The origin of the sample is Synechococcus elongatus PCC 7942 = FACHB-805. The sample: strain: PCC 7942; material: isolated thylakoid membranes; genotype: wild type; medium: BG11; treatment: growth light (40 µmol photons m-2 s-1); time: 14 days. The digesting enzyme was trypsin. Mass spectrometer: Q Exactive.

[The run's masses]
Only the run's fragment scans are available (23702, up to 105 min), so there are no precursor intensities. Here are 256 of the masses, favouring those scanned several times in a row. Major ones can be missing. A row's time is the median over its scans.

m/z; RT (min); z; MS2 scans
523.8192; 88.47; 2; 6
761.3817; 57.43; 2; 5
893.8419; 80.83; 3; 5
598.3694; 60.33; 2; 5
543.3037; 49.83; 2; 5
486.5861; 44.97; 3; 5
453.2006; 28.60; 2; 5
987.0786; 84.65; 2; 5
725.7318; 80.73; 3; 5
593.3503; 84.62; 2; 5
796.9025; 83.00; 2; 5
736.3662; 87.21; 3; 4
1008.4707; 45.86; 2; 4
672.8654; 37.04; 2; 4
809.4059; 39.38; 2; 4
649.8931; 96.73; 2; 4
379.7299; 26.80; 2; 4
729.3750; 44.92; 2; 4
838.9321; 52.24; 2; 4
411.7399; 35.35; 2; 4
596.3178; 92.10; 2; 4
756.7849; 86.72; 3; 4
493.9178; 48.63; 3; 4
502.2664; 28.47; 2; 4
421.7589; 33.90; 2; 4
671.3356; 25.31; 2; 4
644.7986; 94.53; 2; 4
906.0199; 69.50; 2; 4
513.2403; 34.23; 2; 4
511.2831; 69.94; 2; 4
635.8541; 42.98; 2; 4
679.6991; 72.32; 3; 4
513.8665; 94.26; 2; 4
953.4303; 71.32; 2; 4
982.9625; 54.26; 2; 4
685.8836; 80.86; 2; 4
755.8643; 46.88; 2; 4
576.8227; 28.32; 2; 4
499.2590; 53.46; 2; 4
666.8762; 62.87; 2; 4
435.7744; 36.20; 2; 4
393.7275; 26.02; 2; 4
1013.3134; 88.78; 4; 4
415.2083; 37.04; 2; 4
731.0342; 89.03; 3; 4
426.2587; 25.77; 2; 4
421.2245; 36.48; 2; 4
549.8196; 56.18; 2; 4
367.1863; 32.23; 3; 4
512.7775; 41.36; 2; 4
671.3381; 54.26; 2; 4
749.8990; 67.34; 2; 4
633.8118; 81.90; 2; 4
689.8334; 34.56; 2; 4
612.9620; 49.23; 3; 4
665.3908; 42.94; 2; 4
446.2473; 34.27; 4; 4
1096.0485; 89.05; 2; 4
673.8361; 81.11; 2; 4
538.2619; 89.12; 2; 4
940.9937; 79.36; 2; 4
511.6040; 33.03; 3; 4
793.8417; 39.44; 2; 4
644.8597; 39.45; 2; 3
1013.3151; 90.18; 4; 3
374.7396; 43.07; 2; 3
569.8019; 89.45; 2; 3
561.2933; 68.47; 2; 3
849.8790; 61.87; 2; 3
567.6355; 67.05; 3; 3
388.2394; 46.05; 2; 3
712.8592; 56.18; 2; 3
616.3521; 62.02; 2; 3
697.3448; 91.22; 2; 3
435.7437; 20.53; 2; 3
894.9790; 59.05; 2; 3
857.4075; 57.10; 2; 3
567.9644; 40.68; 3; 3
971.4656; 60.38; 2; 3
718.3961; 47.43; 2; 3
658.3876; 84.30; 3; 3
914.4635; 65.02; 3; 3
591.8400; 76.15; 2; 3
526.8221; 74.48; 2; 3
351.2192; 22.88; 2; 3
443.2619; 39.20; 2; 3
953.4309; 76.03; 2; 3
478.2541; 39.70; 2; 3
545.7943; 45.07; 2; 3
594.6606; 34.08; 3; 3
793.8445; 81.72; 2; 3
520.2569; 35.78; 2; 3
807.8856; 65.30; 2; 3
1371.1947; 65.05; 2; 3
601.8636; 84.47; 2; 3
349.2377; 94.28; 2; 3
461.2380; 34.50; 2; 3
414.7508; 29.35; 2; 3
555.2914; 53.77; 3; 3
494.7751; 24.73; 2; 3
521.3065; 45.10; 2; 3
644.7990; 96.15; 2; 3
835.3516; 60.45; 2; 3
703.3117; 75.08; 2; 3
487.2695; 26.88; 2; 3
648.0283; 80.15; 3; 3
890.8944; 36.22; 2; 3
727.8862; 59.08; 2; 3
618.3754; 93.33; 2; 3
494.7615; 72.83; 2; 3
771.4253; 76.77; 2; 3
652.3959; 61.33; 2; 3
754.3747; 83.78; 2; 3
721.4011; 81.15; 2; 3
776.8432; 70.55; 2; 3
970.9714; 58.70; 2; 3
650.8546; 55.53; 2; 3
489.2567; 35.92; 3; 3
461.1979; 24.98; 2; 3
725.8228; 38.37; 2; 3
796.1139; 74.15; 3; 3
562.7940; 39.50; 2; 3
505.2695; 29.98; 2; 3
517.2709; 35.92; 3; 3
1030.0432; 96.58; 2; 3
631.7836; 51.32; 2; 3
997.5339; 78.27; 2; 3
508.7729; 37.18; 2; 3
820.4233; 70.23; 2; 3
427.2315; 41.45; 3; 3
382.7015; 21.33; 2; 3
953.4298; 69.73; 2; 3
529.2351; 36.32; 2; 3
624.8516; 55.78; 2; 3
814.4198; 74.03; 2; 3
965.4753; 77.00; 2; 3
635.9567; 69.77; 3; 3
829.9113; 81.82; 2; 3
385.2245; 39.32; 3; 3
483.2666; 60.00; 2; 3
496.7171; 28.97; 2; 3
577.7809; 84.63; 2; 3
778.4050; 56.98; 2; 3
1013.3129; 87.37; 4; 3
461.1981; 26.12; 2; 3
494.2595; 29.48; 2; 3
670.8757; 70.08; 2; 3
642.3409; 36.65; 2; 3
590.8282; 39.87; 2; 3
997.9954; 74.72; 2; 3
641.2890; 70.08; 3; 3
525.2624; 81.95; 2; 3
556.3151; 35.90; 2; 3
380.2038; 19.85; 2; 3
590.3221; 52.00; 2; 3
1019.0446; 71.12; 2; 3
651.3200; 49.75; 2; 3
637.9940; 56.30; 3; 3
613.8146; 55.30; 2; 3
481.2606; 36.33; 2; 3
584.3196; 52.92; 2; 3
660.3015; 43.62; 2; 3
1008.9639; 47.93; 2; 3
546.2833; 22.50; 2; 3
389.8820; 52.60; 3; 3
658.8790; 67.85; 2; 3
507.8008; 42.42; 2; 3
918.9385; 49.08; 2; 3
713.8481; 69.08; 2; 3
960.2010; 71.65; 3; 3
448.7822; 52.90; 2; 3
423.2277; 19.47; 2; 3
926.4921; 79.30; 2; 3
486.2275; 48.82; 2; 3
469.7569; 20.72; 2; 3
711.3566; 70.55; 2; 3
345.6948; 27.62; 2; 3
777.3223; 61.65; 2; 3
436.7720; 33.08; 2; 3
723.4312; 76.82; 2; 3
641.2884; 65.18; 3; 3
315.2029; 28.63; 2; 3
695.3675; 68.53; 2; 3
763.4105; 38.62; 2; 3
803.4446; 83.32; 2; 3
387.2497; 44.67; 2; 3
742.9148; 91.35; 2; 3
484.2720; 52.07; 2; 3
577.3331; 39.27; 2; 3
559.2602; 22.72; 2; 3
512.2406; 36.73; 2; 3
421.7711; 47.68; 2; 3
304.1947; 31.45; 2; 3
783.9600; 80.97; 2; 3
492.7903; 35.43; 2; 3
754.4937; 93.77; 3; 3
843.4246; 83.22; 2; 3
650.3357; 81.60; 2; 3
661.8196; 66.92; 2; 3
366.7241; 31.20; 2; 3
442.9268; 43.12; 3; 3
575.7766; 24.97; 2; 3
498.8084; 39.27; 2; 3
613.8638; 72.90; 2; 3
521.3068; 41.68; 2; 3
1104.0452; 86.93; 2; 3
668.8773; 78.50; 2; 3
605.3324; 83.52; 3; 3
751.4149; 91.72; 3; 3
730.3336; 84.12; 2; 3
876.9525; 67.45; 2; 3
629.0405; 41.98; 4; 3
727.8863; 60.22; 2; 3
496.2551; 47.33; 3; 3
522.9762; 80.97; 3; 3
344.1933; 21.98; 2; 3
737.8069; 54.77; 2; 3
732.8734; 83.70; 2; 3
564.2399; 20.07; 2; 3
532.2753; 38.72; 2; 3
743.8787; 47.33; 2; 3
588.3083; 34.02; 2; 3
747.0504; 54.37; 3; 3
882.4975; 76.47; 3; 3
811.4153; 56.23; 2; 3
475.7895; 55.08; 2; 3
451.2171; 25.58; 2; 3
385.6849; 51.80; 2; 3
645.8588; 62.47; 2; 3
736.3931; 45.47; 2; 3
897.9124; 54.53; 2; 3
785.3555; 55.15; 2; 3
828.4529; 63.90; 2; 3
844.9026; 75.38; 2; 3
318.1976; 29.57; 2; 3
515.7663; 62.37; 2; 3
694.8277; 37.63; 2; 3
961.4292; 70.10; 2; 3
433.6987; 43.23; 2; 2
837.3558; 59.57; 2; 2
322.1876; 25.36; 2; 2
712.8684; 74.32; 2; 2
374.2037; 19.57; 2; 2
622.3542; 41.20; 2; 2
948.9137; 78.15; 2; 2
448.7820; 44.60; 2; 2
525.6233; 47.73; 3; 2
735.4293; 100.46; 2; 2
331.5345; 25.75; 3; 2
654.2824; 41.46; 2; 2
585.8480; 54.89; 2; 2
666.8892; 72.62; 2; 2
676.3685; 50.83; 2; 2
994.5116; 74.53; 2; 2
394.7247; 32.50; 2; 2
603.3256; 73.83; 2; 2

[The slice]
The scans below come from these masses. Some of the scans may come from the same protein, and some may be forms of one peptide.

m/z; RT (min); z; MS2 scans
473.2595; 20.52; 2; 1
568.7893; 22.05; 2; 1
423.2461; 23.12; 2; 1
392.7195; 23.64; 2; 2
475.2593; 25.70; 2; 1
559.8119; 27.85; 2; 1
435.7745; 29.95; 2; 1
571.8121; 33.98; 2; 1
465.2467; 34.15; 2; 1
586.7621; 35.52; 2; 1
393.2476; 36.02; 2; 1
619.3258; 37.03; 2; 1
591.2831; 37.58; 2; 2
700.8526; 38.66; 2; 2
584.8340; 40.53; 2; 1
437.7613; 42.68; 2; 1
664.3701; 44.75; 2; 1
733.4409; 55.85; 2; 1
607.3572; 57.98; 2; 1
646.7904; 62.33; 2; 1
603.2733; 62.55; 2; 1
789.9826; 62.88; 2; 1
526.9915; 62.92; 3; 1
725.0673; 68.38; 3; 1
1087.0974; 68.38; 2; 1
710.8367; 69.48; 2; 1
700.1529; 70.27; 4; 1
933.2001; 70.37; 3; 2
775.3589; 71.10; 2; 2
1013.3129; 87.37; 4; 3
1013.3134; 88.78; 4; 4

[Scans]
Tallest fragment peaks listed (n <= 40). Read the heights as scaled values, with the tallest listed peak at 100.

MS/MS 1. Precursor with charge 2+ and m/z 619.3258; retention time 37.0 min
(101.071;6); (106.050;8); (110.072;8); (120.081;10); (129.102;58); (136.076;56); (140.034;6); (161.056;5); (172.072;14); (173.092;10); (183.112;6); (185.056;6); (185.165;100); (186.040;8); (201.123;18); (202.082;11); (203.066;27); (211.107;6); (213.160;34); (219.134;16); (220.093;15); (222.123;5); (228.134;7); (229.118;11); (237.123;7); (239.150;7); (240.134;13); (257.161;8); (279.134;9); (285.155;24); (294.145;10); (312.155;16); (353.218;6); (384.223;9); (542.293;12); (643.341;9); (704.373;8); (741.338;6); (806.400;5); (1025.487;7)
Marked peaks: 106.050 (y1 +S), 220.093 (y2 +N), 741.338 (y6), 1025.487 (y9 +NGL), 213.160 (b2 +VL), 384.223 (b4 +NG), 202.082 (y2-H2O), 203.066 (y2-NH3), 185.165 (a2), 172.072 (internal NG), 228.134 (internal LN), 285.155 (internal LNG), 136.076 (imm(Y))
Best hit: VLNGLKETYNS
P(correct): 0.99
Source protein: Allophycocyanin beta chain (apcB, P06113)

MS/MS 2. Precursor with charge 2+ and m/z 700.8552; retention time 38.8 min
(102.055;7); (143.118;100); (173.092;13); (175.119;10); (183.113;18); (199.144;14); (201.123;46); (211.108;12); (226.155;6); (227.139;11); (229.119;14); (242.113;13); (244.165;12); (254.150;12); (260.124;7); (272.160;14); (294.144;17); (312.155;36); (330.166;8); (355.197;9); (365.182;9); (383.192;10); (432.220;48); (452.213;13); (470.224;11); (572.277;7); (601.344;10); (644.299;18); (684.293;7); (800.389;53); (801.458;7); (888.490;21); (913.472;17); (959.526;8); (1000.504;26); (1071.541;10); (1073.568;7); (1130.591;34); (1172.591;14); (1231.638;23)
Marked peaks: 432.220 (y4), 644.299 (y6 +PD), 800.389 (y8 +VG), 913.472 (y9 +L), 1000.504 (y10 +S), 1071.541 (y11 +A), 1172.591 (y12 +T), 229.119 (b2 +EV), 330.166 (b3 +T), 684.293 (y7-NH3), 211.108 (b2-H2O), 312.155 (b3-H2O), 383.192 (b4-H2O), 470.224 (b5-H2O), 102.055 (a1), 201.123 (a2), 173.092 (internal TA), 242.113 (internal TAS-H2O), 254.150 (internal VGP), 260.124 (internal TAS), 272.160 (internal VTA)
Best hit: EVTASLVGPDAGRE
P(correct): 0.99
Source protein: Allophycocyanin beta chain (apcB, P06113)

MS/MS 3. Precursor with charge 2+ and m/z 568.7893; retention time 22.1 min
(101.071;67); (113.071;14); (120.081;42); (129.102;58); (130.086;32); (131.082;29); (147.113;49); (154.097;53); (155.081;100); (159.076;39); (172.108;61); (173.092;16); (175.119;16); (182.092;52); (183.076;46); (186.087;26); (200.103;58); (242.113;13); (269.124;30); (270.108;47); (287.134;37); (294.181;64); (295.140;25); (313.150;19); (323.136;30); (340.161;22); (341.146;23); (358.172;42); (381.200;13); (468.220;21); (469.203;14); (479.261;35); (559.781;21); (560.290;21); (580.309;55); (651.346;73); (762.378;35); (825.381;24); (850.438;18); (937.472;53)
Marked peaks: 147.113 (y1 +K), 294.181 (y2 +F), 479.261 (y4 +GQ), 580.309 (y5 +T), 651.346 (y6 +A), 850.438 (y8 +AQ), 937.472 (y9 +S), 200.103 (b2 +QA), 287.134 (b3 +S), 358.172 (b4 +A), 129.102 (y1-H2O), 130.086 (y1-NH3), 762.378 (y7-NH3), 381.200 (y7-H2O++), 182.092 (b2-H2O), 183.076 (b2-NH3), 269.124 (b3-H2O), 270.108 (b3-NH3), 340.161 (b4-H2O), 341.146 (b4-NH3), 468.220 (b5-H2O), 469.203 (b5-NH3), 825.381 (b9-H2O), 101.071 (a1), 172.108 (a2), 559.781 (precursor-H2O++), 131.082 (internal AS-CO), 155.081 (internal AT-H2O), 159.076 (internal AS), 173.092 (internal AT), 186.087 (internal GQ), 120.081 (imm(F))
Best hit: QASAQATGQFK
P(correct): 0.99
Source protein: Succinate dehydrogenase subunit B (Synpcc7942_1533, Q31N06)

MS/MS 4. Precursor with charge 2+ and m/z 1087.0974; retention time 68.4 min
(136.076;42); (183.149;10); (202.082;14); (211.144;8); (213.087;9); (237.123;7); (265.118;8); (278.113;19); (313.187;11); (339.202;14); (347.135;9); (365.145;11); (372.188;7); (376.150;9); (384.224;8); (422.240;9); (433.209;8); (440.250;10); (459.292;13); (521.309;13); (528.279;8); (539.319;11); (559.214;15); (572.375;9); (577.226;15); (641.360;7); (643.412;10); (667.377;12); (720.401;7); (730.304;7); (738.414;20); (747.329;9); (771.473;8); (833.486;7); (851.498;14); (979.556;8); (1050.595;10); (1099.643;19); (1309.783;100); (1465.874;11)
Marked peaks: 459.292 (y4), 572.375 (y5 +I), 643.412 (y6 +A), 771.473 (y7 +Q), 1099.643 (y11), 1309.783 (y13 +PI), 1465.874 (y15 +GV), 213.087 (b2-H2O), 376.150 (b3-H2O), 577.226 (b5-H2O), 747.329 (b7-H2O), 183.149 (internal PI-CO), 202.082 (internal NS), 211.144 (internal PI), 237.123 (internal TY-CO), 265.118 (internal TY), 278.113 (internal YN), 313.187 (internal QAI), 339.202 (internal PIGA), 347.135 (internal YNS-H2O), 365.145 (internal YNS), 372.188 (internal NSLG), 384.224 (internal AIQA), 440.250 (internal PIGAT), 539.319 (internal PIGATV), 136.076 (imm(Y))
Best hit: ETYNSLGVPIGATVQAIQAIK
P(correct): 0.90
Source protein: Allophycocyanin beta chain (apcB, P06113)

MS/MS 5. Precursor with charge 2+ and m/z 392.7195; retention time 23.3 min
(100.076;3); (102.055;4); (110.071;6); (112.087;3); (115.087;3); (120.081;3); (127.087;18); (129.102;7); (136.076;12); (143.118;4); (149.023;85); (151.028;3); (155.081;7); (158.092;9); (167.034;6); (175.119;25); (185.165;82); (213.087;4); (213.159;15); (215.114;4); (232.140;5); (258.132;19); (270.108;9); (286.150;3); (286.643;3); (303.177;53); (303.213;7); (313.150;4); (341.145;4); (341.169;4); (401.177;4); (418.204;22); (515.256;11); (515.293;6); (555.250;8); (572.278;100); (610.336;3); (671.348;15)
Marked peaks: 175.119 (y1 +R), 232.140 (y2 +G), 303.177 (y3 +A), 418.204 (y4 +D), 515.256 (y5 +P), 258.132 (y5++), 572.278 (y6 +G), 286.643 (y6++), 671.348 (y7 +V), 213.159 (b2 +LV), 158.092 (y1-NH3), 215.114 (y2-NH3), 286.150 (y3-NH3), 401.177 (y4-NH3), 555.250 (y6-NH3), 185.165 (a2), 127.087 (internal GP-CO), 155.081 (internal GP), 213.087 (internal PD), 270.108 (internal GPD), 341.145 (internal GPDA), 112.087 (imm(R-NH3))
Best hit: LVGPDAGR
P(correct): 0.99
Source protein: Allophycocyanin beta chain (apcB, P06113)

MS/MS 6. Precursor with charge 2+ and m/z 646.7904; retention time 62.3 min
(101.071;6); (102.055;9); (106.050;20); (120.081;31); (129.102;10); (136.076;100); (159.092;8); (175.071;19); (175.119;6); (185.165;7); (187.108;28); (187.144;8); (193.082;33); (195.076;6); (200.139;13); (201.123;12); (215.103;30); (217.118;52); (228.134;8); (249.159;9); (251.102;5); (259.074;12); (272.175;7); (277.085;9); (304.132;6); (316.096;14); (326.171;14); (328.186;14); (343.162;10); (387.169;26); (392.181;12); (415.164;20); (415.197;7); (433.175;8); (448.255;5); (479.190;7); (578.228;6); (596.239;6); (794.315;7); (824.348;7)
Marked peaks: 106.050 (y1 +S), 193.082 (y2 +S), 277.085 (b2 +EM(ox)), 433.175 (b4 +GV), 596.239 (b5 +Y), 824.348 (b7 +LD), 175.071 (y2-H2O), 259.074 (b2-H2O), 316.096 (b3-H2O), 415.164 (b4-H2O), 578.228 (b5-H2O), 102.055 (a1), 201.123 (internal IS), 304.132 (internal M(ox)GV), 392.181 (internal YLD), 136.076 (imm(Y))
Best hit: EM(ox)GVYLDYISS
P(correct): 0.99
Source protein: Allophycocyanin beta chain (apcB, P06113)

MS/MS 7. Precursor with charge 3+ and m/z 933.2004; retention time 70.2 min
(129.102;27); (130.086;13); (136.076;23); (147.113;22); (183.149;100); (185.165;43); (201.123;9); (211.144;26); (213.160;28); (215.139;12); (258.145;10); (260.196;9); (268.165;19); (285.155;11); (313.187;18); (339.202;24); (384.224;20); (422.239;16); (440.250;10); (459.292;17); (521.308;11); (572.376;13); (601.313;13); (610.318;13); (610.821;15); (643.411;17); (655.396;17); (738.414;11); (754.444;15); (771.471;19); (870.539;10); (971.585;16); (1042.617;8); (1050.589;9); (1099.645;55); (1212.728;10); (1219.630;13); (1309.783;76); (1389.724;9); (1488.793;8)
Compared with scan 4, this peptide measures about 624.40 Da heavier. The peaks in common include that scan's y4, y5, y6, y7, y11 and y13.
Marked peaks: 147.113 (y1 +K), 260.196 (y2 +I), 459.292 (y4 +QA), 572.376 (y5 +I), 643.411 (y6 +A), 771.471 (y7 +Q), 870.539 (y8 +V), 971.585 (y9 +T), 1042.617 (y10 +A), 1099.645 (y11 +G), 1212.728 (y12 +I), 1309.783 (y13 +P), 655.396 (y13++), 213.160 (b2 +VL), 384.224 (b4 +NG), 754.444 (b7 +LKE), 1219.630 (b11), 610.318 (b11++), 1389.724 (b13 +LG), 1488.793 (b14 +V), 129.102 (y1-H2O), 130.086 (y1-NH3), 601.313 (b11-H2O++), 185.165 (a2), 183.149 (internal PI-CO), 201.123 (internal SL), 211.144 (internal PI), 258.145 (internal KE), 268.165 (internal PIG), 285.155 (internal LNG), 313.187 (internal QAI), 339.202 (internal PIGA), 440.250 (internal PIGAT), 136.076 (imm(Y)), 610.821 (b11++ 13C)
Best hit: VLNGLKETYNSLGVPIGATVQAIQAIK
P(correct): 0.99
Source protein: Allophycocyanin beta chain (apcB, P06113)

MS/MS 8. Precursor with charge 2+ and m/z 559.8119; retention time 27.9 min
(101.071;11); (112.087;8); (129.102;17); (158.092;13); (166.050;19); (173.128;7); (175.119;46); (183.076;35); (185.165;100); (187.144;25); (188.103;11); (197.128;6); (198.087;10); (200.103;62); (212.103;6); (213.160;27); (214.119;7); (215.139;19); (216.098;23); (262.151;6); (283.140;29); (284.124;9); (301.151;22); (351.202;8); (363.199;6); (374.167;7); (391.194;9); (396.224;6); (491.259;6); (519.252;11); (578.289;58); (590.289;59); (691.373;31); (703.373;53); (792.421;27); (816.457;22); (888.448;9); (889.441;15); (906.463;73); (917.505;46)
Marked peaks: 175.119 (y1 +R), 262.151 (y2 +S), 363.199 (y3 +T), 491.259 (y4 +Q), 578.289 (y5 +S), 691.373 (y6 +L), 792.421 (y7 +T), 906.463 (y8 +N), 213.160 (b2 +LV), 158.092 (y1-NH3), 888.448 (y8-H2O), 889.441 (y8-NH3), 185.165 (a2), 187.144 (internal TL-CO), 188.103 (internal NT-CO), 197.128 (internal TL-H2O), 198.087 (internal NT-H2O), 214.119 (internal VN), 215.139 (internal TL), 216.098 (internal NT), 101.071 (imm(Q)), 112.087 (imm(R-NH3))
Best hit: LVNTLSQTSR
P(correct): 0.99
Source protein: ABC transport system substrate-binding protein (Synpcc7942_0351, Q31RD6)

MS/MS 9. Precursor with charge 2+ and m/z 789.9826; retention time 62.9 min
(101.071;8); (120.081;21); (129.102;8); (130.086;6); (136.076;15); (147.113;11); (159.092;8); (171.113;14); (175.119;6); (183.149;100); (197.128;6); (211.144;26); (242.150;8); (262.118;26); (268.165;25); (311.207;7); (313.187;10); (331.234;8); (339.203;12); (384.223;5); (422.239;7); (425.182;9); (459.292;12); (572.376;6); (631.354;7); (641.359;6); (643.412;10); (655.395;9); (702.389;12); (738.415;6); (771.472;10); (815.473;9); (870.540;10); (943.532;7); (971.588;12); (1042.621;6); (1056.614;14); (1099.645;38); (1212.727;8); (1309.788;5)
Relative to scan 4, this peptide measures about 594.23 Da lighter. Shared peaks include that scan's y4, y5, y6, y7, y11 and y13.
Marked peaks: 147.113 (y1 +K), 331.234 (y3 +AI), 459.292 (y4 +Q), 572.376 (y5 +I), 643.412 (y6 +A), 771.472 (y7 +Q), 870.540 (y8 +V), 971.588 (y9 +T), 1042.621 (y10 +A), 1099.645 (y11 +G), 1212.727 (y12 +I), 1309.788 (y13 +P), 655.395 (y13++), 171.113 (b2 +LG), 129.102 (y1-H2O), 130.086 (y1-NH3), 242.150 (internal IGA), 268.165 (internal PIG), 313.187 (internal QAI), 339.203 (internal PIGA), 384.223 (internal AIQA), 101.071 (imm(Q))
Best hit: LGVPIGATVQAIQAIK
P(correct): 0.99
Source protein: Allophycocyanin beta chain (apcB, P06113)

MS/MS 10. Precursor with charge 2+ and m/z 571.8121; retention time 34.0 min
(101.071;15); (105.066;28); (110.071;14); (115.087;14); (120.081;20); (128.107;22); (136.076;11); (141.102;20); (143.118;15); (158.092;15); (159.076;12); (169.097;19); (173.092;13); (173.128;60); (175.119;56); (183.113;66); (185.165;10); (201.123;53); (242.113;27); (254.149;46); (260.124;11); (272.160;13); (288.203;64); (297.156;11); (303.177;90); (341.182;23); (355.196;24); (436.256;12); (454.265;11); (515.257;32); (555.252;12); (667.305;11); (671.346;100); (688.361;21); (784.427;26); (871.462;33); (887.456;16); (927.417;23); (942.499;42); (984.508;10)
Compared with scan 5, the neutral mass is about 358.19 Da heavier. Recurring here: that scan's y1, y3, y5 and y7.
Marked peaks: 175.119 (y1 +R), 303.177 (y3 +AG), 515.257 (y5 +PD), 671.346 (y7 +VG), 784.427 (y8 +L), 871.462 (y9 +S), 942.499 (y10 +A), 201.123 (b2 +VT), 272.160 (b3 +A), 158.092 (y1-NH3), 555.252 (y6-NH3), 183.113 (b2-H2O), 254.149 (b3-H2O), 341.182 (b4-H2O), 454.265 (b5-H2O), 173.128 (a2), 159.076 (internal AS), 173.092 (internal TA), 242.113 (internal TAS-H2O), 260.124 (internal TAS)
Best hit: VTASLVGPDAGR
P(correct): 0.99
Source protein: Allophycocyanin beta chain (apcB, P06113)

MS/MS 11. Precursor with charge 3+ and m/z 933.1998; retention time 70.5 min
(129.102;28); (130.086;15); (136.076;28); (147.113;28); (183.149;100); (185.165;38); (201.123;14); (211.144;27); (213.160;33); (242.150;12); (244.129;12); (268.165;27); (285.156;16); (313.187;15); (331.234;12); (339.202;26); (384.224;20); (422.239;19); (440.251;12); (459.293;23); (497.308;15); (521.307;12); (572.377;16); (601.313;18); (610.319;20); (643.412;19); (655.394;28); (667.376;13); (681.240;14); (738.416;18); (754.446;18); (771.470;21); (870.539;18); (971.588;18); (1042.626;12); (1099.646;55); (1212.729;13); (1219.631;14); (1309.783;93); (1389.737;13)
The same precursor as scan 7 and at about the same time. Recurring here: scan 7's y7, y8, y9, y10, y11, y12, y13 and y13++.
Marked peaks: 147.113 (y1 +K), 331.234 (y3 +AI), 459.293 (y4 +Q), 572.377 (y5 +I), 643.412 (y6 +A), 771.470 (y7 +Q), 870.539 (y8 +V), 971.588 (y9 +T), 1042.626 (y10 +A), 1099.646 (y11 +G), 1212.729 (y12 +I), 1309.783 (y13 +P), 655.394 (y13++), 213.160 (b2 +VL), 384.224 (b4 +NG), 497.308 (b5 +L), 754.446 (b7 +KE), 1219.631 (b11), 610.319 (b11++), 1389.737 (b13 +LG), 129.102 (y1-H2O), 130.086 (y1-NH3), 601.313 (b11-H2O++), 185.165 (a2), 183.149 (internal PI-CO), 201.123 (internal SL), 211.144 (internal PI), 242.150 (internal IQ), 268.165 (internal PIG), 285.156 (internal LNG), 313.187 (internal QAI), 339.202 (internal PIGA), 440.251 (internal PIGAT), 136.076 (imm(Y))
Best hit: VLNGLKETYNSLGVPIGATVQAIQAIK
P(correct): 0.99
Source protein: Allophycocyanin beta chain (apcB, P06113)

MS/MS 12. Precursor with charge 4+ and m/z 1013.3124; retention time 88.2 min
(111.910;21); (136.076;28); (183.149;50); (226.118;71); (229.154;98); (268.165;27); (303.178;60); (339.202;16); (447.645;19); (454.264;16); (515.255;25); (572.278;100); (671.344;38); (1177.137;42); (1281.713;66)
Relative to scan 10, the neutral mass is about 2907.61 Da heavier. Shared peaks include that scan's y3, y5 and y7.
Marked peaks: 303.178 (y3 +AGR), 515.255 (y5 +PD), 572.278 (y6 +G), 671.344 (y7 +V), 1281.713 (y26++), 268.165 (internal PIG), 339.202 (internal PIGA), 136.076 (imm(Y))
Best hit: VLNGLKETYNSLGVPIGATVQAIQAIKEVTASLVGPDAGR
P(correct): 0.60
Source protein: Allophycocyanin beta chain (apcB, P06113), if the peptide is right

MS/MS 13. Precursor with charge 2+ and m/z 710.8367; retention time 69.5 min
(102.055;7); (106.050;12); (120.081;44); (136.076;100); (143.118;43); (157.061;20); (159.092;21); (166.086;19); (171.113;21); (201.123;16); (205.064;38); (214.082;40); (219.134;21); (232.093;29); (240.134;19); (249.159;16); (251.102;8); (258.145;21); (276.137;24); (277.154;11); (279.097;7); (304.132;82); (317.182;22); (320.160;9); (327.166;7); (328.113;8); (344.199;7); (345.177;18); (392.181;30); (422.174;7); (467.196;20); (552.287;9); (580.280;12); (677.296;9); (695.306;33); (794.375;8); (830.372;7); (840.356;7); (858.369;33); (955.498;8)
Marked peaks: 106.050 (y1 +S), 219.134 (y2 +L), 205.064 (b2 +M(ox)G), 304.132 (b3 +V), 467.196 (b4 +Y), 580.280 (b5 +L), 695.306 (b6 +D), 858.369 (b7 +Y), 201.123 (y2-H2O), 258.145 (y3-H2O), 345.177 (y4-H2O), 240.134 (b3-CH4SO), 677.296 (b6-H2O), 794.375 (b7-CH4SO), 840.356 (b7-H2O), 276.137 (a3), 552.287 (a5), 830.372 (a7), 143.118 (internal GL-CO), 171.113 (internal GL), 214.082 (internal SSG-H2O), 232.093 (internal SSG), 249.159 (internal YL-CO), 251.102 (internal DY-CO), 277.154 (internal YL), 279.097 (internal DY), 320.160 (internal GVY), 392.181 (internal YLD), 136.076 (imm(Y))
Best hit: M(ox)GVYLDYISSGLS
P(correct): 0.99
Source protein: Allophycocyanin beta chain (apcB, P06113)

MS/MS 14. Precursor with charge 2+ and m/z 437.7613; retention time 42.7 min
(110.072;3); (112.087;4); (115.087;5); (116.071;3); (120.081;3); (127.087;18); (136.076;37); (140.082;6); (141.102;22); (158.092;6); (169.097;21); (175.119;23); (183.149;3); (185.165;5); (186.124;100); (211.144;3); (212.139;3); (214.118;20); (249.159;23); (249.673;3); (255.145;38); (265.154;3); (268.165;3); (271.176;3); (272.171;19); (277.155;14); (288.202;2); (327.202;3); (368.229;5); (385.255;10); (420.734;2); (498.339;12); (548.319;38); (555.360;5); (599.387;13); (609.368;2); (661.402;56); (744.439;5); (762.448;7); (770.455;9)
Marked peaks: 175.119 (y1 +R), 272.171 (y2 +P), 385.255 (y3 +L), 548.319 (y4 +Y), 661.402 (y5 +L), 214.118 (b2 +NV), 327.202 (b3 +L), 158.092 (y1-NH3), 255.145 (y2-NH3), 368.229 (y3-NH3), 186.124 (a2), 183.149 (internal LP-CO), 211.144 (internal LP), 249.159 (internal LY-CO), 277.155 (internal LY), 112.087 (imm(R-NH3)), 136.076 (imm(Y))
Best hit: NVLYLPR
P(correct): 0.99
Source protein: DUF3291 domain-containing protein (Synpcc7942_2103, Q31LD6)

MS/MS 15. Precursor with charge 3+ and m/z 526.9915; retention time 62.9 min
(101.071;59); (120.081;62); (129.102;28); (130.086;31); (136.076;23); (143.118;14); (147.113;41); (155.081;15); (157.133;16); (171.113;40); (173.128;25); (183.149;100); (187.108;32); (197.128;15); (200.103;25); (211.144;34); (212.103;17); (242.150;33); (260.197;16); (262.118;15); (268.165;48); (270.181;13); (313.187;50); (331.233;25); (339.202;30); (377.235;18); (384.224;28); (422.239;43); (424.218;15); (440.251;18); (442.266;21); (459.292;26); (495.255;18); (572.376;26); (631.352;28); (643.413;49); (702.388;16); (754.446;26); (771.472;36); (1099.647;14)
The same neutral mass as scan 9, in a different charge state and at about the same time. Recurring here: that scan's b2, y1, y3, y4, y5, y6, y7 and y11.
Marked peaks: 147.113 (y1 +K), 260.197 (y2 +I), 331.233 (y3 +A), 459.292 (y4 +Q), 572.376 (y5 +I), 643.413 (y6 +A), 771.472 (y7 +Q), 1099.647 (y11), 171.113 (b2 +LG), 270.181 (b3 +V), 129.102 (y1-H2O), 130.086 (y1-NH3), 442.266 (y4-NH3), 754.446 (y7-NH3), 143.118 (a2), 242.150 (internal IGA), 268.165 (internal PIG), 313.187 (internal QAI), 339.202 (internal PIGA), 384.224 (internal AIQA), 440.251 (internal PIGAT), 101.071 (imm(Q))
Best hit: LGVPIGATVQAIQAIK
P(correct): 0.99
Source protein: Allophycocyanin beta chain (apcB, P06113)

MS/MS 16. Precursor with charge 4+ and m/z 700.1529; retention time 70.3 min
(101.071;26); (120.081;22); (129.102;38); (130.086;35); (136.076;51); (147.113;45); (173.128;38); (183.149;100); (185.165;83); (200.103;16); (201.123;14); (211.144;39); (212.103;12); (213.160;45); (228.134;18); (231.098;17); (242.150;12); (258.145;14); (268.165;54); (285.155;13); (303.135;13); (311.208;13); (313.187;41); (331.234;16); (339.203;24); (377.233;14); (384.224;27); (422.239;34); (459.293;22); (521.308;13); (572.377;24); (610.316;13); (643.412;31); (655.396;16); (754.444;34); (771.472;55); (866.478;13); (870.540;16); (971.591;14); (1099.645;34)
The same neutral mass as scan 7, in a different charge state and at about the same time. Recurring here: that scan's y4, y5, y6, y7, y8, y9, y11 and y13++.
Marked peaks: 147.113 (y1 +K), 331.234 (y3 +AI), 459.293 (y4 +Q), 572.377 (y5 +I), 643.412 (y6 +A), 771.472 (y7 +Q), 870.540 (y8 +V), 971.591 (y9 +T), 1099.645 (y11 +GA), 655.396 (y13++ +PI), 213.160 (b2 +VL), 384.224 (b4 +NG), 754.444 (b7 +LKE), 610.316 (b11++), 129.102 (y1-H2O), 130.086 (y1-NH3), 185.165 (a2), 173.128 (internal SL-CO), 183.149 (internal PI-CO), 200.103 (internal QA), 201.123 (internal SL), 211.144 (internal PI), 228.134 (internal LN), 231.098 (internal ET), 242.150 (internal IQ), 258.145 (internal KE), 268.165 (internal PIG), 285.155 (internal LNG), 313.187 (internal QAI), 339.203 (internal PIGA), 101.071 (imm(Q)), 136.076 (imm(Y))
Best hit: VLNGLKETYNSLGVPIGATVQAIQAIK
P(correct): 0.99
Source protein: Allophycocyanin beta chain (apcB, P06113)

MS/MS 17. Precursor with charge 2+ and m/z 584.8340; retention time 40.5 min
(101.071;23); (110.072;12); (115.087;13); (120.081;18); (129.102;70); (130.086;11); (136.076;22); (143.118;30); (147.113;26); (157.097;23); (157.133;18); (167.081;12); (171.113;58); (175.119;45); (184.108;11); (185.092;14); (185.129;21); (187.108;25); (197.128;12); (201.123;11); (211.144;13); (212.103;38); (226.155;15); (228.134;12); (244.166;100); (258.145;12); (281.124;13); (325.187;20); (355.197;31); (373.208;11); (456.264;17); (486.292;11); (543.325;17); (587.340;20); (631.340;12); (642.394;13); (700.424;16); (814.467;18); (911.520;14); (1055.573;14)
Marked peaks: 147.113 (y1 +K), 244.166 (y2 +P), 373.208 (y3 +E), 486.292 (y4 +I), 587.340 (y5 +T), 700.424 (y6 +L), 814.467 (y7 +N), 911.520 (y8 +P), 456.264 (y8++), 1055.573 (y10 +GS), 171.113 (b2 +LG), 258.145 (b3 +S), 355.197 (b4 +P), 129.102 (y1-H2O), 130.086 (y1-NH3), 226.155 (y2-H2O), 143.118 (a2), 157.097 (internal SP-CO), 167.081 (internal SP-H2O), 184.108 (internal PN-CO), 185.092 (internal SP), 212.103 (internal PN), 228.134 (internal NL), 325.187 (internal PNL)
Best hit: LGSPNLTIEPK
P(correct): 0.99
Source protein: ABC transport system substrate-binding protein (Synpcc7942_0351, Q31RD6)

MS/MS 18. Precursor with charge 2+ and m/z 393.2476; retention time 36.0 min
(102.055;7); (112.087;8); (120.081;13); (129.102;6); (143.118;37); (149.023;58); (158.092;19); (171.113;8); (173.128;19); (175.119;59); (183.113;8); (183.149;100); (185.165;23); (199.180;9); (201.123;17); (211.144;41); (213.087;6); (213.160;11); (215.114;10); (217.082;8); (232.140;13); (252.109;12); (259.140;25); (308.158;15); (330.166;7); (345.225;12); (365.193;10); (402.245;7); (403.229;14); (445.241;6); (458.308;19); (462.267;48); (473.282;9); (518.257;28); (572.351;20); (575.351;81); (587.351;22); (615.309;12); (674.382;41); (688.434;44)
Marked peaks: 175.119 (y1 +R), 462.267 (y4 +SVT), 575.351 (y5 +I), 688.434 (y6 +L), 211.144 (b2 +PL), 158.092 (y1-NH3), 259.140 (y2-NH3), 445.241 (y4-NH3), 183.149 (a2), 173.128 (internal IS-CO), 183.113 (internal IS-H2O), 201.123 (internal IS), 112.087 (imm(R-NH3))
Best hit: PLISVTR
P(correct): 0.95
Source protein: DUF3291 domain-containing protein (Synpcc7942_2103, Q31LD6)

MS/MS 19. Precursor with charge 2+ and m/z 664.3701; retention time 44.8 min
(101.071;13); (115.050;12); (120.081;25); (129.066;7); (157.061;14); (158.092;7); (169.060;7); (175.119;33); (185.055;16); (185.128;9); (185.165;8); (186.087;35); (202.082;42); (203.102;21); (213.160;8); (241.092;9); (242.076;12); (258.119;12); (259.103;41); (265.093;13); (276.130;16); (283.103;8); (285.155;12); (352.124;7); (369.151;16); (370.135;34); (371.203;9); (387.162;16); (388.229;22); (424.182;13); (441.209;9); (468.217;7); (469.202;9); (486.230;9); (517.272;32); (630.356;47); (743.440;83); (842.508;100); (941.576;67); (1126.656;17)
Marked peaks: no ion series assigned
Best hit: unidentified

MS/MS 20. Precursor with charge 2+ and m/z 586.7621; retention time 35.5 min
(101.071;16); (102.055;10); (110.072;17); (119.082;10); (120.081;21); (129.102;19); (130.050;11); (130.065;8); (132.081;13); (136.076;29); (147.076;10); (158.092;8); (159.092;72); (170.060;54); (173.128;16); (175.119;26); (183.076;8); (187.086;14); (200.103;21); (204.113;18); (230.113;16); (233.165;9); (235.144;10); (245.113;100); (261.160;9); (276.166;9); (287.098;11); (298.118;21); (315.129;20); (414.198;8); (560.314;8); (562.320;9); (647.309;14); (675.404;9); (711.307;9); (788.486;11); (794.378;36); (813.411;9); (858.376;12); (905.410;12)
Marked peaks: 175.119 (y1 +R), 711.307 (y6), 858.376 (y7 +F), 158.092 (y1-NH3), 647.309 (y6-CH4SO), 794.378 (y7-CH4SO), 298.118 (b2-NH3), 101.071 (imm(Q)), 120.081 (imm(F)), 159.092 (imm(W))
Best hit: WQFSSTM(ox)NR
P(correct): 0.75
Source protein: YHS domain protein (Synpcc7942_1871, Q31M18), if the peptide is right
Likely co-fragmented peptide: DNGVLLHIHR (2+), giving 287.098 (b3), 562.320 (y4), 675.404 (y5), 788.486 (y6)

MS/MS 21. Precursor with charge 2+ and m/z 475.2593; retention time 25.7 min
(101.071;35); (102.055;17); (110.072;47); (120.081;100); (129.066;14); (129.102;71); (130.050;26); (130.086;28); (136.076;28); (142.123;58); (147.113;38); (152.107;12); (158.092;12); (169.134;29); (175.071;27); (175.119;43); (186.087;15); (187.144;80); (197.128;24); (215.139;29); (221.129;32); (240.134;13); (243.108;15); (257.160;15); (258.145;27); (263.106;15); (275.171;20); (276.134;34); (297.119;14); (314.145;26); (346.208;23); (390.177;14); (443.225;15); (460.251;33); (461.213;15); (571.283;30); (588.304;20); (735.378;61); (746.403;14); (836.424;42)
Marked peaks: 147.113 (y1 +K), 275.171 (y2 +Q), 346.208 (y3 +A), 460.251 (y4 +N), 588.304 (y5 +Q), 735.378 (y6 +F), 836.424 (y7 +T), 215.139 (b2 +IT), 129.102 (y1-H2O), 130.086 (y1-NH3), 257.160 (y2-H2O), 258.145 (y2-NH3), 443.225 (y4-NH3), 571.283 (y5-NH3), 197.128 (b2-H2O), 187.144 (a2), 158.092 (internal NA-CO), 186.087 (internal NA), 243.108 (internal QN), 276.134 (internal FQ), 314.145 (internal QNA), 390.177 (internal FQN), 461.213 (internal FQNA), 101.071 (imm(Q)), 120.081 (imm(F))
Best hit: ITFQNAQK
P(correct): 0.99
Source protein: ABC transport system substrate-binding protein (Synpcc7942_0351, Q31RD6)

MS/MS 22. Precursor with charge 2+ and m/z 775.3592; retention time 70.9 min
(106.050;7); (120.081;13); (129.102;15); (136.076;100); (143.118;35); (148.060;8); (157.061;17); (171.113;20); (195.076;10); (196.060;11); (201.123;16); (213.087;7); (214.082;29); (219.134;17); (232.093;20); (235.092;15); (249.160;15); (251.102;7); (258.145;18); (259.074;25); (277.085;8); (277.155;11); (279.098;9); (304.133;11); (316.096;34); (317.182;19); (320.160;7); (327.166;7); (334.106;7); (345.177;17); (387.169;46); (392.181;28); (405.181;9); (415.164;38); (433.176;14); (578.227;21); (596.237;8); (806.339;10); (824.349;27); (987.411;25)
Compared with scan 13, this peptide measures about 129.05 Da heavier. Shared peaks include scan 13's y1 and y2. Moved by the same mass: scan 13's b2 to 334.106 (b3 here), b3 to 433.176 (b4 here), b4 to 596.237 (b5 here), b6 to 824.349 (b7 here), b7 to 987.411 (b8 here).
Marked peaks: 106.050 (y1 +S), 219.134 (y2 +L), 277.085 (b2 +EM(ox)), 334.106 (b3 +G), 433.176 (b4 +V), 596.237 (b5 +Y), 824.349 (b7 +LD), 987.411 (b8 +Y), 201.123 (y2-H2O), 258.145 (y3-H2O), 345.177 (y4-H2O), 213.087 (b2-CH4SO), 259.074 (b2-H2O), 316.096 (b3-H2O), 415.164 (b4-H2O), 578.227 (b5-H2O), 806.339 (b7-H2O), 405.181 (a4), 143.118 (internal GL-CO), 171.113 (internal GL), 214.082 (internal SSG-H2O), 232.093 (internal SSG), 249.160 (internal YL-CO), 251.102 (internal DY-CO), 277.155 (internal YL), 279.098 (internal DY), 304.133 (internal M(ox)GV), 320.160 (internal GVY), 392.181 (internal YLD), 136.076 (imm(Y))
Best hit: EM(ox)GVYLDYISSGLS
P(correct): 0.99
Source protein: Allophycocyanin beta chain (apcB, P06113)

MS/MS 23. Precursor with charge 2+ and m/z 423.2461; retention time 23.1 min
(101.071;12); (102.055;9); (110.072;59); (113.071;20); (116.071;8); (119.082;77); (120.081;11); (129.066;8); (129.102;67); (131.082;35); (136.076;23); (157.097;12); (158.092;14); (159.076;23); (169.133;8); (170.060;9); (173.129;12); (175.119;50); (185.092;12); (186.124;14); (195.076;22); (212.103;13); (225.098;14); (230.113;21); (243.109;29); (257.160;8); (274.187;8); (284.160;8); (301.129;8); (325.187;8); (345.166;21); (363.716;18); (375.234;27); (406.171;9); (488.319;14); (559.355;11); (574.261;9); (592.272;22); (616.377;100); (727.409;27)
Marked peaks: 175.119 (y1 +R), 274.187 (y2 +V), 375.234 (y3 +T), 488.319 (y4 +I), 559.355 (y5 +A), 616.377 (y6 +G), 230.113 (b2 +TQ), 158.092 (y1-NH3), 257.160 (y2-NH3), 727.409 (y7-NH3), 363.716 (y7-H2O++), 212.103 (b2-H2O), 101.071 (imm(Q))
Best hit: TQGAITVR
P(correct): 0.99
Source protein: Sirohydrochlorin cobaltochelatase (Synpcc7942_2611, Q31JX8)

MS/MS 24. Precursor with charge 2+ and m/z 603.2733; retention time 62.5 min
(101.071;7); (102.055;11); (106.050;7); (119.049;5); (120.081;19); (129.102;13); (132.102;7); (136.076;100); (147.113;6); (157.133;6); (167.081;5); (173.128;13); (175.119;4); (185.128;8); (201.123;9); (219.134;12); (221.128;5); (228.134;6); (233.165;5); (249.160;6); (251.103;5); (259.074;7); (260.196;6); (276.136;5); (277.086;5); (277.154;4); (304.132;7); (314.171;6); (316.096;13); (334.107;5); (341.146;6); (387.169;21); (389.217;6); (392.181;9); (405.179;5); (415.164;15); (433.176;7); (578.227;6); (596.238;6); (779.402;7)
Against scan 6, this peptide measures about 87.03 Da lighter. Shared peaks include that scan's b2, b4, b5 and y1.
Marked peaks: 106.050 (y1 +S), 219.134 (y2 +I), 277.086 (b2 +EM(ox)), 334.107 (b3 +G), 433.176 (b4 +V), 596.238 (b5 +Y), 201.123 (y2-H2O), 259.074 (b2-H2O), 316.096 (b3-H2O), 415.164 (b4-H2O), 578.227 (b5-H2O), 102.055 (a1), 405.179 (a4), 249.160 (internal YL-CO), 277.154 (internal YL), 304.132 (internal M(ox)GV), 392.181 (internal YLD), 136.076 (imm(Y))
Best hit: EM(ox)GVYLDYIS
P(correct): 0.99
Source protein: Allophycocyanin beta chain (apcB, P06113)

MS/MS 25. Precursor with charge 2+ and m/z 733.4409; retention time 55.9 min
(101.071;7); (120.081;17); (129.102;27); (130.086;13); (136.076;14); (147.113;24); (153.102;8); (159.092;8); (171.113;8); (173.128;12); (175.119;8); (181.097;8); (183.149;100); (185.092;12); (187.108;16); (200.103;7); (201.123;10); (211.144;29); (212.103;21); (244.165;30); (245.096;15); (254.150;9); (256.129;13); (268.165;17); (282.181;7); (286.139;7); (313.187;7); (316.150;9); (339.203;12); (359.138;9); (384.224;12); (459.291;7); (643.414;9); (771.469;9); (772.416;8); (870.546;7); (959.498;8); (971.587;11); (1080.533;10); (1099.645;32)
Against scan 9, the neutral mass is about 113.08 Da lighter. Shared peaks include that scan's y1, y4, y6, y7, y8, y9 and y11.
Marked peaks: 147.113 (y1 +K), 459.291 (y4 +QAI), 643.414 (y6 +AI), 771.469 (y7 +Q), 870.546 (y8 +V), 971.587 (y9 +T), 1099.645 (y11 +GA), 254.150 (b3 +GVP), 130.086 (y1-NH3), 129.102 (a2), 268.165 (internal PIG), 313.187 (internal QAI), 339.203 (internal PIGA), 384.224 (internal AIQA), 101.071 (imm(Q))
Best hit: GVPIGATVQAIQAIK
P(correct): 0.99
Source protein: Allophycocyanin beta chain (apcB, P06113)

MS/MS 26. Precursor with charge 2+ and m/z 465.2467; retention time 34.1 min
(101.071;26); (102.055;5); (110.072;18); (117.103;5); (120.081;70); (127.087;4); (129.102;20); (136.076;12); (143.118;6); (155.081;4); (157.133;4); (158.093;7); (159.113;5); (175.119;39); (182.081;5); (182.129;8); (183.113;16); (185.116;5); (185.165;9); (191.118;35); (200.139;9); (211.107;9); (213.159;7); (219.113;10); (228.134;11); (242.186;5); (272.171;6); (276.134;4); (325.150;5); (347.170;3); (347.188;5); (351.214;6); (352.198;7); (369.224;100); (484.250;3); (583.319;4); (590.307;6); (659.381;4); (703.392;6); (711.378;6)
Marked peaks: 175.119 (y1 +R), 272.171 (y2 +P), 369.224 (y3 +P), 484.250 (y4 +D), 583.319 (y5 +V), 711.378 (y6 +Q), 219.113 (b2 +AF), 347.170 (b3 +Q), 158.093 (y1-NH3), 351.214 (y3-H2O), 352.198 (y3-NH3), 347.188 (y6-H2O++), 191.118 (a2), 200.139 (internal QV-CO), 228.134 (internal QV), 276.134 (internal FQ), 101.071 (imm(Q)), 120.081 (imm(F))
Best hit: AFQVDPPR
P(correct): 0.99
Source protein: DUF3291 domain-containing protein (Synpcc7942_2103, Q31LD6)

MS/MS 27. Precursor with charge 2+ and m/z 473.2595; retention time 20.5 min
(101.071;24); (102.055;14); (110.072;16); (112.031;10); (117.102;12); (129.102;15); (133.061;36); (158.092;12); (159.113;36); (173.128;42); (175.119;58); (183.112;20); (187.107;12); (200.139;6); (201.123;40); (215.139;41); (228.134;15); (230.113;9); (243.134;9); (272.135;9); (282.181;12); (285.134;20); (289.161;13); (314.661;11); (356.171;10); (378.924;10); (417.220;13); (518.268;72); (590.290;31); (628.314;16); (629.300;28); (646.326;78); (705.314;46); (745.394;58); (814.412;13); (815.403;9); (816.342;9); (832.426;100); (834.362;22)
Marked peaks: 175.119 (y1 +R), 289.161 (y2 +N), 417.220 (y3 +Q), 518.268 (y4 +T), 646.326 (y5 +Q), 745.394 (y6 +V), 832.426 (y7 +S), 201.123 (b2 +IS), 158.092 (y1-NH3), 272.135 (y2-NH3), 628.314 (y5-H2O), 629.300 (y5-NH3), 314.661 (y5-H2O++), 814.412 (y7-H2O), 815.403 (y7-NH3), 183.112 (b2-H2O), 282.181 (b3-H2O), 173.128 (a2), 159.113 (internal SV-CO), 187.107 (internal SV), 200.139 (internal VQ-CO), 228.134 (internal VQ), 230.113 (internal QT), 101.071 (imm(Q))
Best hit: ISVQTQNR
P(correct): 0.99
Source protein: Uncharacterized protein (SEA0041, Q8GIT1)

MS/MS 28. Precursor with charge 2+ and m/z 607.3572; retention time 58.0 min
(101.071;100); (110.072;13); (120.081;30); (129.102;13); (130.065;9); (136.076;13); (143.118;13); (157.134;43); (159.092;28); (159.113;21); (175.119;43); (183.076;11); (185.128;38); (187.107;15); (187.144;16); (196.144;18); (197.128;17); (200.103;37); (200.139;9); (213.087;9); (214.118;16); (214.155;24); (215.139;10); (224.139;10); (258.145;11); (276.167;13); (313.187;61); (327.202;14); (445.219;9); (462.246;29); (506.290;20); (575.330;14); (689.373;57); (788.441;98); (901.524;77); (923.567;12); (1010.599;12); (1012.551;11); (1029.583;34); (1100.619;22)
Marked peaks: 175.119 (y1 +R), 276.167 (y2 +T), 462.246 (y3 +W), 575.330 (y4 +L), 689.373 (y5 +N), 788.441 (y6 +V), 901.524 (y7 +I), 1029.583 (y8 +Q), 1100.619 (y9 +A), 185.128 (b2 +IA), 313.187 (b3 +Q), 445.219 (y3-NH3), 1012.551 (y8-NH3), 506.290 (y8-H2O++), 157.134 (a2), 200.103 (internal AQ), 214.118 (internal VN), 327.202 (internal IVN), 101.071 (imm(Q)), 159.092 (imm(W))
Best hit: IAQIVNLWTR
P(correct): 0.99
Source protein: Uncharacterized protein (Synpcc7942_0723, Q31QB4)

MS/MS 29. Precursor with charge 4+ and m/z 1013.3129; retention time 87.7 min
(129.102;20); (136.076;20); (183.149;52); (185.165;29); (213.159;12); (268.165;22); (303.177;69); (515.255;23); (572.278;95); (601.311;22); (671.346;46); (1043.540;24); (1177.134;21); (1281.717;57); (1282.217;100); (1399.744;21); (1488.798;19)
Compared with scan 16, this peptide measures about 1252.64 Da heavier. The peaks in common include scan 16's b2. Shifted by that mass, divided by the ion's charge: that scan's y1 to 1399.744 (y14 here), y13++ to 1281.717 (y26++ here).
Marked peaks: 303.177 (y3 +AGR), 515.255 (y5 +PD), 572.278 (y6 +G), 671.346 (y7 +V), 1043.540 (y11), 1399.744 (y14 +KEV), 1281.717 (y26++), 213.159 (b2 +VL), 1488.798 (b14), 601.311 (b11-H2O++), 185.165 (a2), 268.165 (internal PIG), 136.076 (imm(Y)), 1282.217 (y26++ 13C)
Best hit: VLNGLKETYNSLGVPIGATVQAIQAIKEVTASLVGPDAGR
P(correct): 0.60
Source protein: Allophycocyanin beta chain (apcB, P06113), if the peptide is right

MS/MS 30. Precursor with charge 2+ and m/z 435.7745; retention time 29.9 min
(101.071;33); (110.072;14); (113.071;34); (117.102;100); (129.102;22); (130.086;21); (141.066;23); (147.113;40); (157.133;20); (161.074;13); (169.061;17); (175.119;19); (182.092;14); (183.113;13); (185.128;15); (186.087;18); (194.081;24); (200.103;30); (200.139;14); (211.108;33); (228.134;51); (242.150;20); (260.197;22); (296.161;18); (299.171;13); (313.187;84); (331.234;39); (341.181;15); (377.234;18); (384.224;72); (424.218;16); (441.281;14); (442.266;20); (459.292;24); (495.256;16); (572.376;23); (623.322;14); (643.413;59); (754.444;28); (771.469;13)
Compared with scan 25, the neutral mass is about 595.33 Da lighter. The peaks in common include scan 25's y1, y4, y6 and y7.
Marked peaks: 147.113 (y1 +K), 260.197 (y2 +I), 331.234 (y3 +A), 459.292 (y4 +Q), 572.376 (y5 +I), 643.413 (y6 +A), 771.469 (y7 +Q), 228.134 (b2 +VQ), 299.171 (b3 +A), 129.102 (y1-H2O), 130.086 (y1-NH3), 441.281 (y4-H2O), 442.266 (y4-NH3), 754.444 (y7-NH3), 211.108 (b2-NH3), 200.139 (a2), 313.187 (internal QAI), 384.224 (internal AIQA), 101.071 (imm(Q))
Best hit: VQAIQAIK
P(correct): 0.99
Source protein: Allophycocyanin beta chain (apcB, P06113)

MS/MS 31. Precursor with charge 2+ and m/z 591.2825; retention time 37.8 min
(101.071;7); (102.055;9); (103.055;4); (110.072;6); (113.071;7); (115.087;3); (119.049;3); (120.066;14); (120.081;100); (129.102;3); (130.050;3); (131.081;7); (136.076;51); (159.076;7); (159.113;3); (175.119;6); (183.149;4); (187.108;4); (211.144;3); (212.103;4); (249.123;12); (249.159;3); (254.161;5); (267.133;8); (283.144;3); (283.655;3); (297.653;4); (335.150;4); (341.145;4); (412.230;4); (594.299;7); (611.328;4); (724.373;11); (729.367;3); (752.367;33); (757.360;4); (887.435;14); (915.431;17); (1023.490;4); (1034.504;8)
Marked peaks: no ion series assigned
Best hit: none found

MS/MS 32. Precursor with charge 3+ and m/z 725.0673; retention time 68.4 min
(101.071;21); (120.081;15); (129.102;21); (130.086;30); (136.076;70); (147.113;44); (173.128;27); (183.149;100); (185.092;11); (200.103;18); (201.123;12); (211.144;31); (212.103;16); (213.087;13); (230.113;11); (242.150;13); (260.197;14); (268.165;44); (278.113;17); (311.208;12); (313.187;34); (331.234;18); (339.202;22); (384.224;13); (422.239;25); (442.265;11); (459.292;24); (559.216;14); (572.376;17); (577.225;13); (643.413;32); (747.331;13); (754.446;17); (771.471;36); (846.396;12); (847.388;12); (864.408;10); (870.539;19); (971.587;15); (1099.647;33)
Same neutral mass as scan 4, in a different charge state and at about the same time. Shared peaks include scan 4's y4, y5, y6, y7 and y11.
Marked peaks: 147.113 (y1 +K), 260.197 (y2 +I), 331.234 (y3 +A), 459.292 (y4 +Q), 572.376 (y5 +I), 643.413 (y6 +A), 771.471 (y7 +Q), 870.539 (y8 +V), 971.587 (y9 +T), 1099.647 (y11 +GA), 864.408 (b8), 129.102 (y1-H2O), 130.086 (y1-NH3), 442.265 (y4-NH3), 754.446 (y7-NH3), 213.087 (b2-H2O), 577.225 (b5-H2O), 747.331 (b7-H2O), 846.396 (b8-H2O), 847.388 (b8-NH3), 173.128 (internal SL-CO), 183.149 (internal PI-CO), 200.103 (internal QA), 201.123 (internal SL), 211.144 (internal PI), 212.103 (internal GAT-H2O), 230.113 (internal GAT), 242.150 (internal IQ), 268.165 (internal PIG), 278.113 (internal YN), 313.187 (internal QAI), 339.202 (internal PIGA), 384.224 (internal AIQA), 101.071 (imm(Q)), 136.076 (imm(Y))
Best hit: ETYNSLGVPIGATVQAIQAIK
P(correct): 0.99
Source protein: Allophycocyanin beta chain (apcB, P06113)

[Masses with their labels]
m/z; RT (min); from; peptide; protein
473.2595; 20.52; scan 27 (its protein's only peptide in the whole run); ISVQTQNR; Uncharacterized protein (Q8GIT1) (rests on one peptide)
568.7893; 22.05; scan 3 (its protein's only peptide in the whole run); QASAQATGQFK; Succinate dehydrogenase subunit B (Q31N06) (rests on one peptide)
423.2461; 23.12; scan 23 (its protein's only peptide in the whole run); TQGAITVR; Sirohydrochlorin cobaltochelatase (Q31JX8) (rests on one peptide)
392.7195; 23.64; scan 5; LVGPDAGR; apcB
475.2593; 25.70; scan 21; ITFQNAQK; ABC transport system substrate-binding protein (Q31RD6)
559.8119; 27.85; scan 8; LVNTLSQTSR; ABC transport system substrate-binding protein (Q31RD6)
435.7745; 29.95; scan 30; VQAIQAIK; apcB
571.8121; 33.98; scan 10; VTASLVGPDAGR; apcB
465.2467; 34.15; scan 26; AFQVDPPR; DUF3291 domain-containing protein (Q31LD6)
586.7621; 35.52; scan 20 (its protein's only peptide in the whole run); WQFSSTM(ox)NR (uncertain); YHS domain protein (Q31M18), if the peptide is right (rests on one peptide)
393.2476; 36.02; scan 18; PLISVTR; DUF3291 domain-containing protein (Q31LD6)
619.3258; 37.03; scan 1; VLNGLKETYNS; apcB
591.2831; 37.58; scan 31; unknown; -
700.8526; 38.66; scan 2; EVTASLVGPDAGRE; apcB
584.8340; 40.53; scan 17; LGSPNLTIEPK; ABC transport system substrate-binding protein (Q31RD6)
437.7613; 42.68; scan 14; NVLYLPR; DUF3291 domain-containing protein (Q31LD6)
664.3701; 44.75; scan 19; unknown; -
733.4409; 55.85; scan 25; GVPIGATVQAIQAIK; apcB
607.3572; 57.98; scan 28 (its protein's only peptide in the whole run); IAQIVNLWTR; Uncharacterized protein (Q31QB4) (rests on one peptide)
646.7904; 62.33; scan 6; EM(ox)GVYLDYISS; apcB
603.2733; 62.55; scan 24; EM(ox)GVYLDYIS; apcB
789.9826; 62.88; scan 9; LGVPIGATVQAIQAIK; apcB
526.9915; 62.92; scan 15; LGVPIGATVQAIQAIK; apcB
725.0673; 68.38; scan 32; ETYNSLGVPIGATVQAIQAIK; apcB
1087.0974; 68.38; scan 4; ETYNSLGVPIGATVQAIQAIK; apcB
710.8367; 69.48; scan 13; M(ox)GVYLDYISSGLS; apcB
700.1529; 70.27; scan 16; VLNGLKETYNSLGVPIGATVQAIQAIK; apcB
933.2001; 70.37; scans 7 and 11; VLNGLKETYNSLGVPIGATVQAIQAIK; apcB
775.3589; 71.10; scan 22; EM(ox)GVYLDYISSGLS; apcB
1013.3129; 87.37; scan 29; VLNGLKETYNSLGVPIGATVQAIQAIKEVTASLVGPDAGR (uncertain); apcB, if the peptide is right
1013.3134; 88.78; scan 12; VLNGLKETYNSLGVPIGATVQAIQAIKEVTASLVGPDAGR (uncertain); apcB, if the peptide is right

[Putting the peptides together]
- Scans 1, 2, 4, 5, 6, 7, 9, 10, 11, 13, 15, 16, 22, 24, 25, 30 and 32: 13 peptides of Allophycocyanin beta chain (apcB, P06113). These scans cover residues 108-161 of its 161 residues. Scans 12 and 29 may belong here too.
- Scans 8, 17 and 21: 3 peptides of ABC transport system substrate-binding protein (Synpcc7942_0351, Q31RD6). These scans cover residues 104-114, 171-180 and 304-311 of its 377 residues.
- Scans 14, 18 and 26: 3 peptides of DUF3291 domain-containing protein (Synpcc7942_2103, Q31LD6). These scans cover residues 2-8, 13-19 and 125-132 of its 134 residues.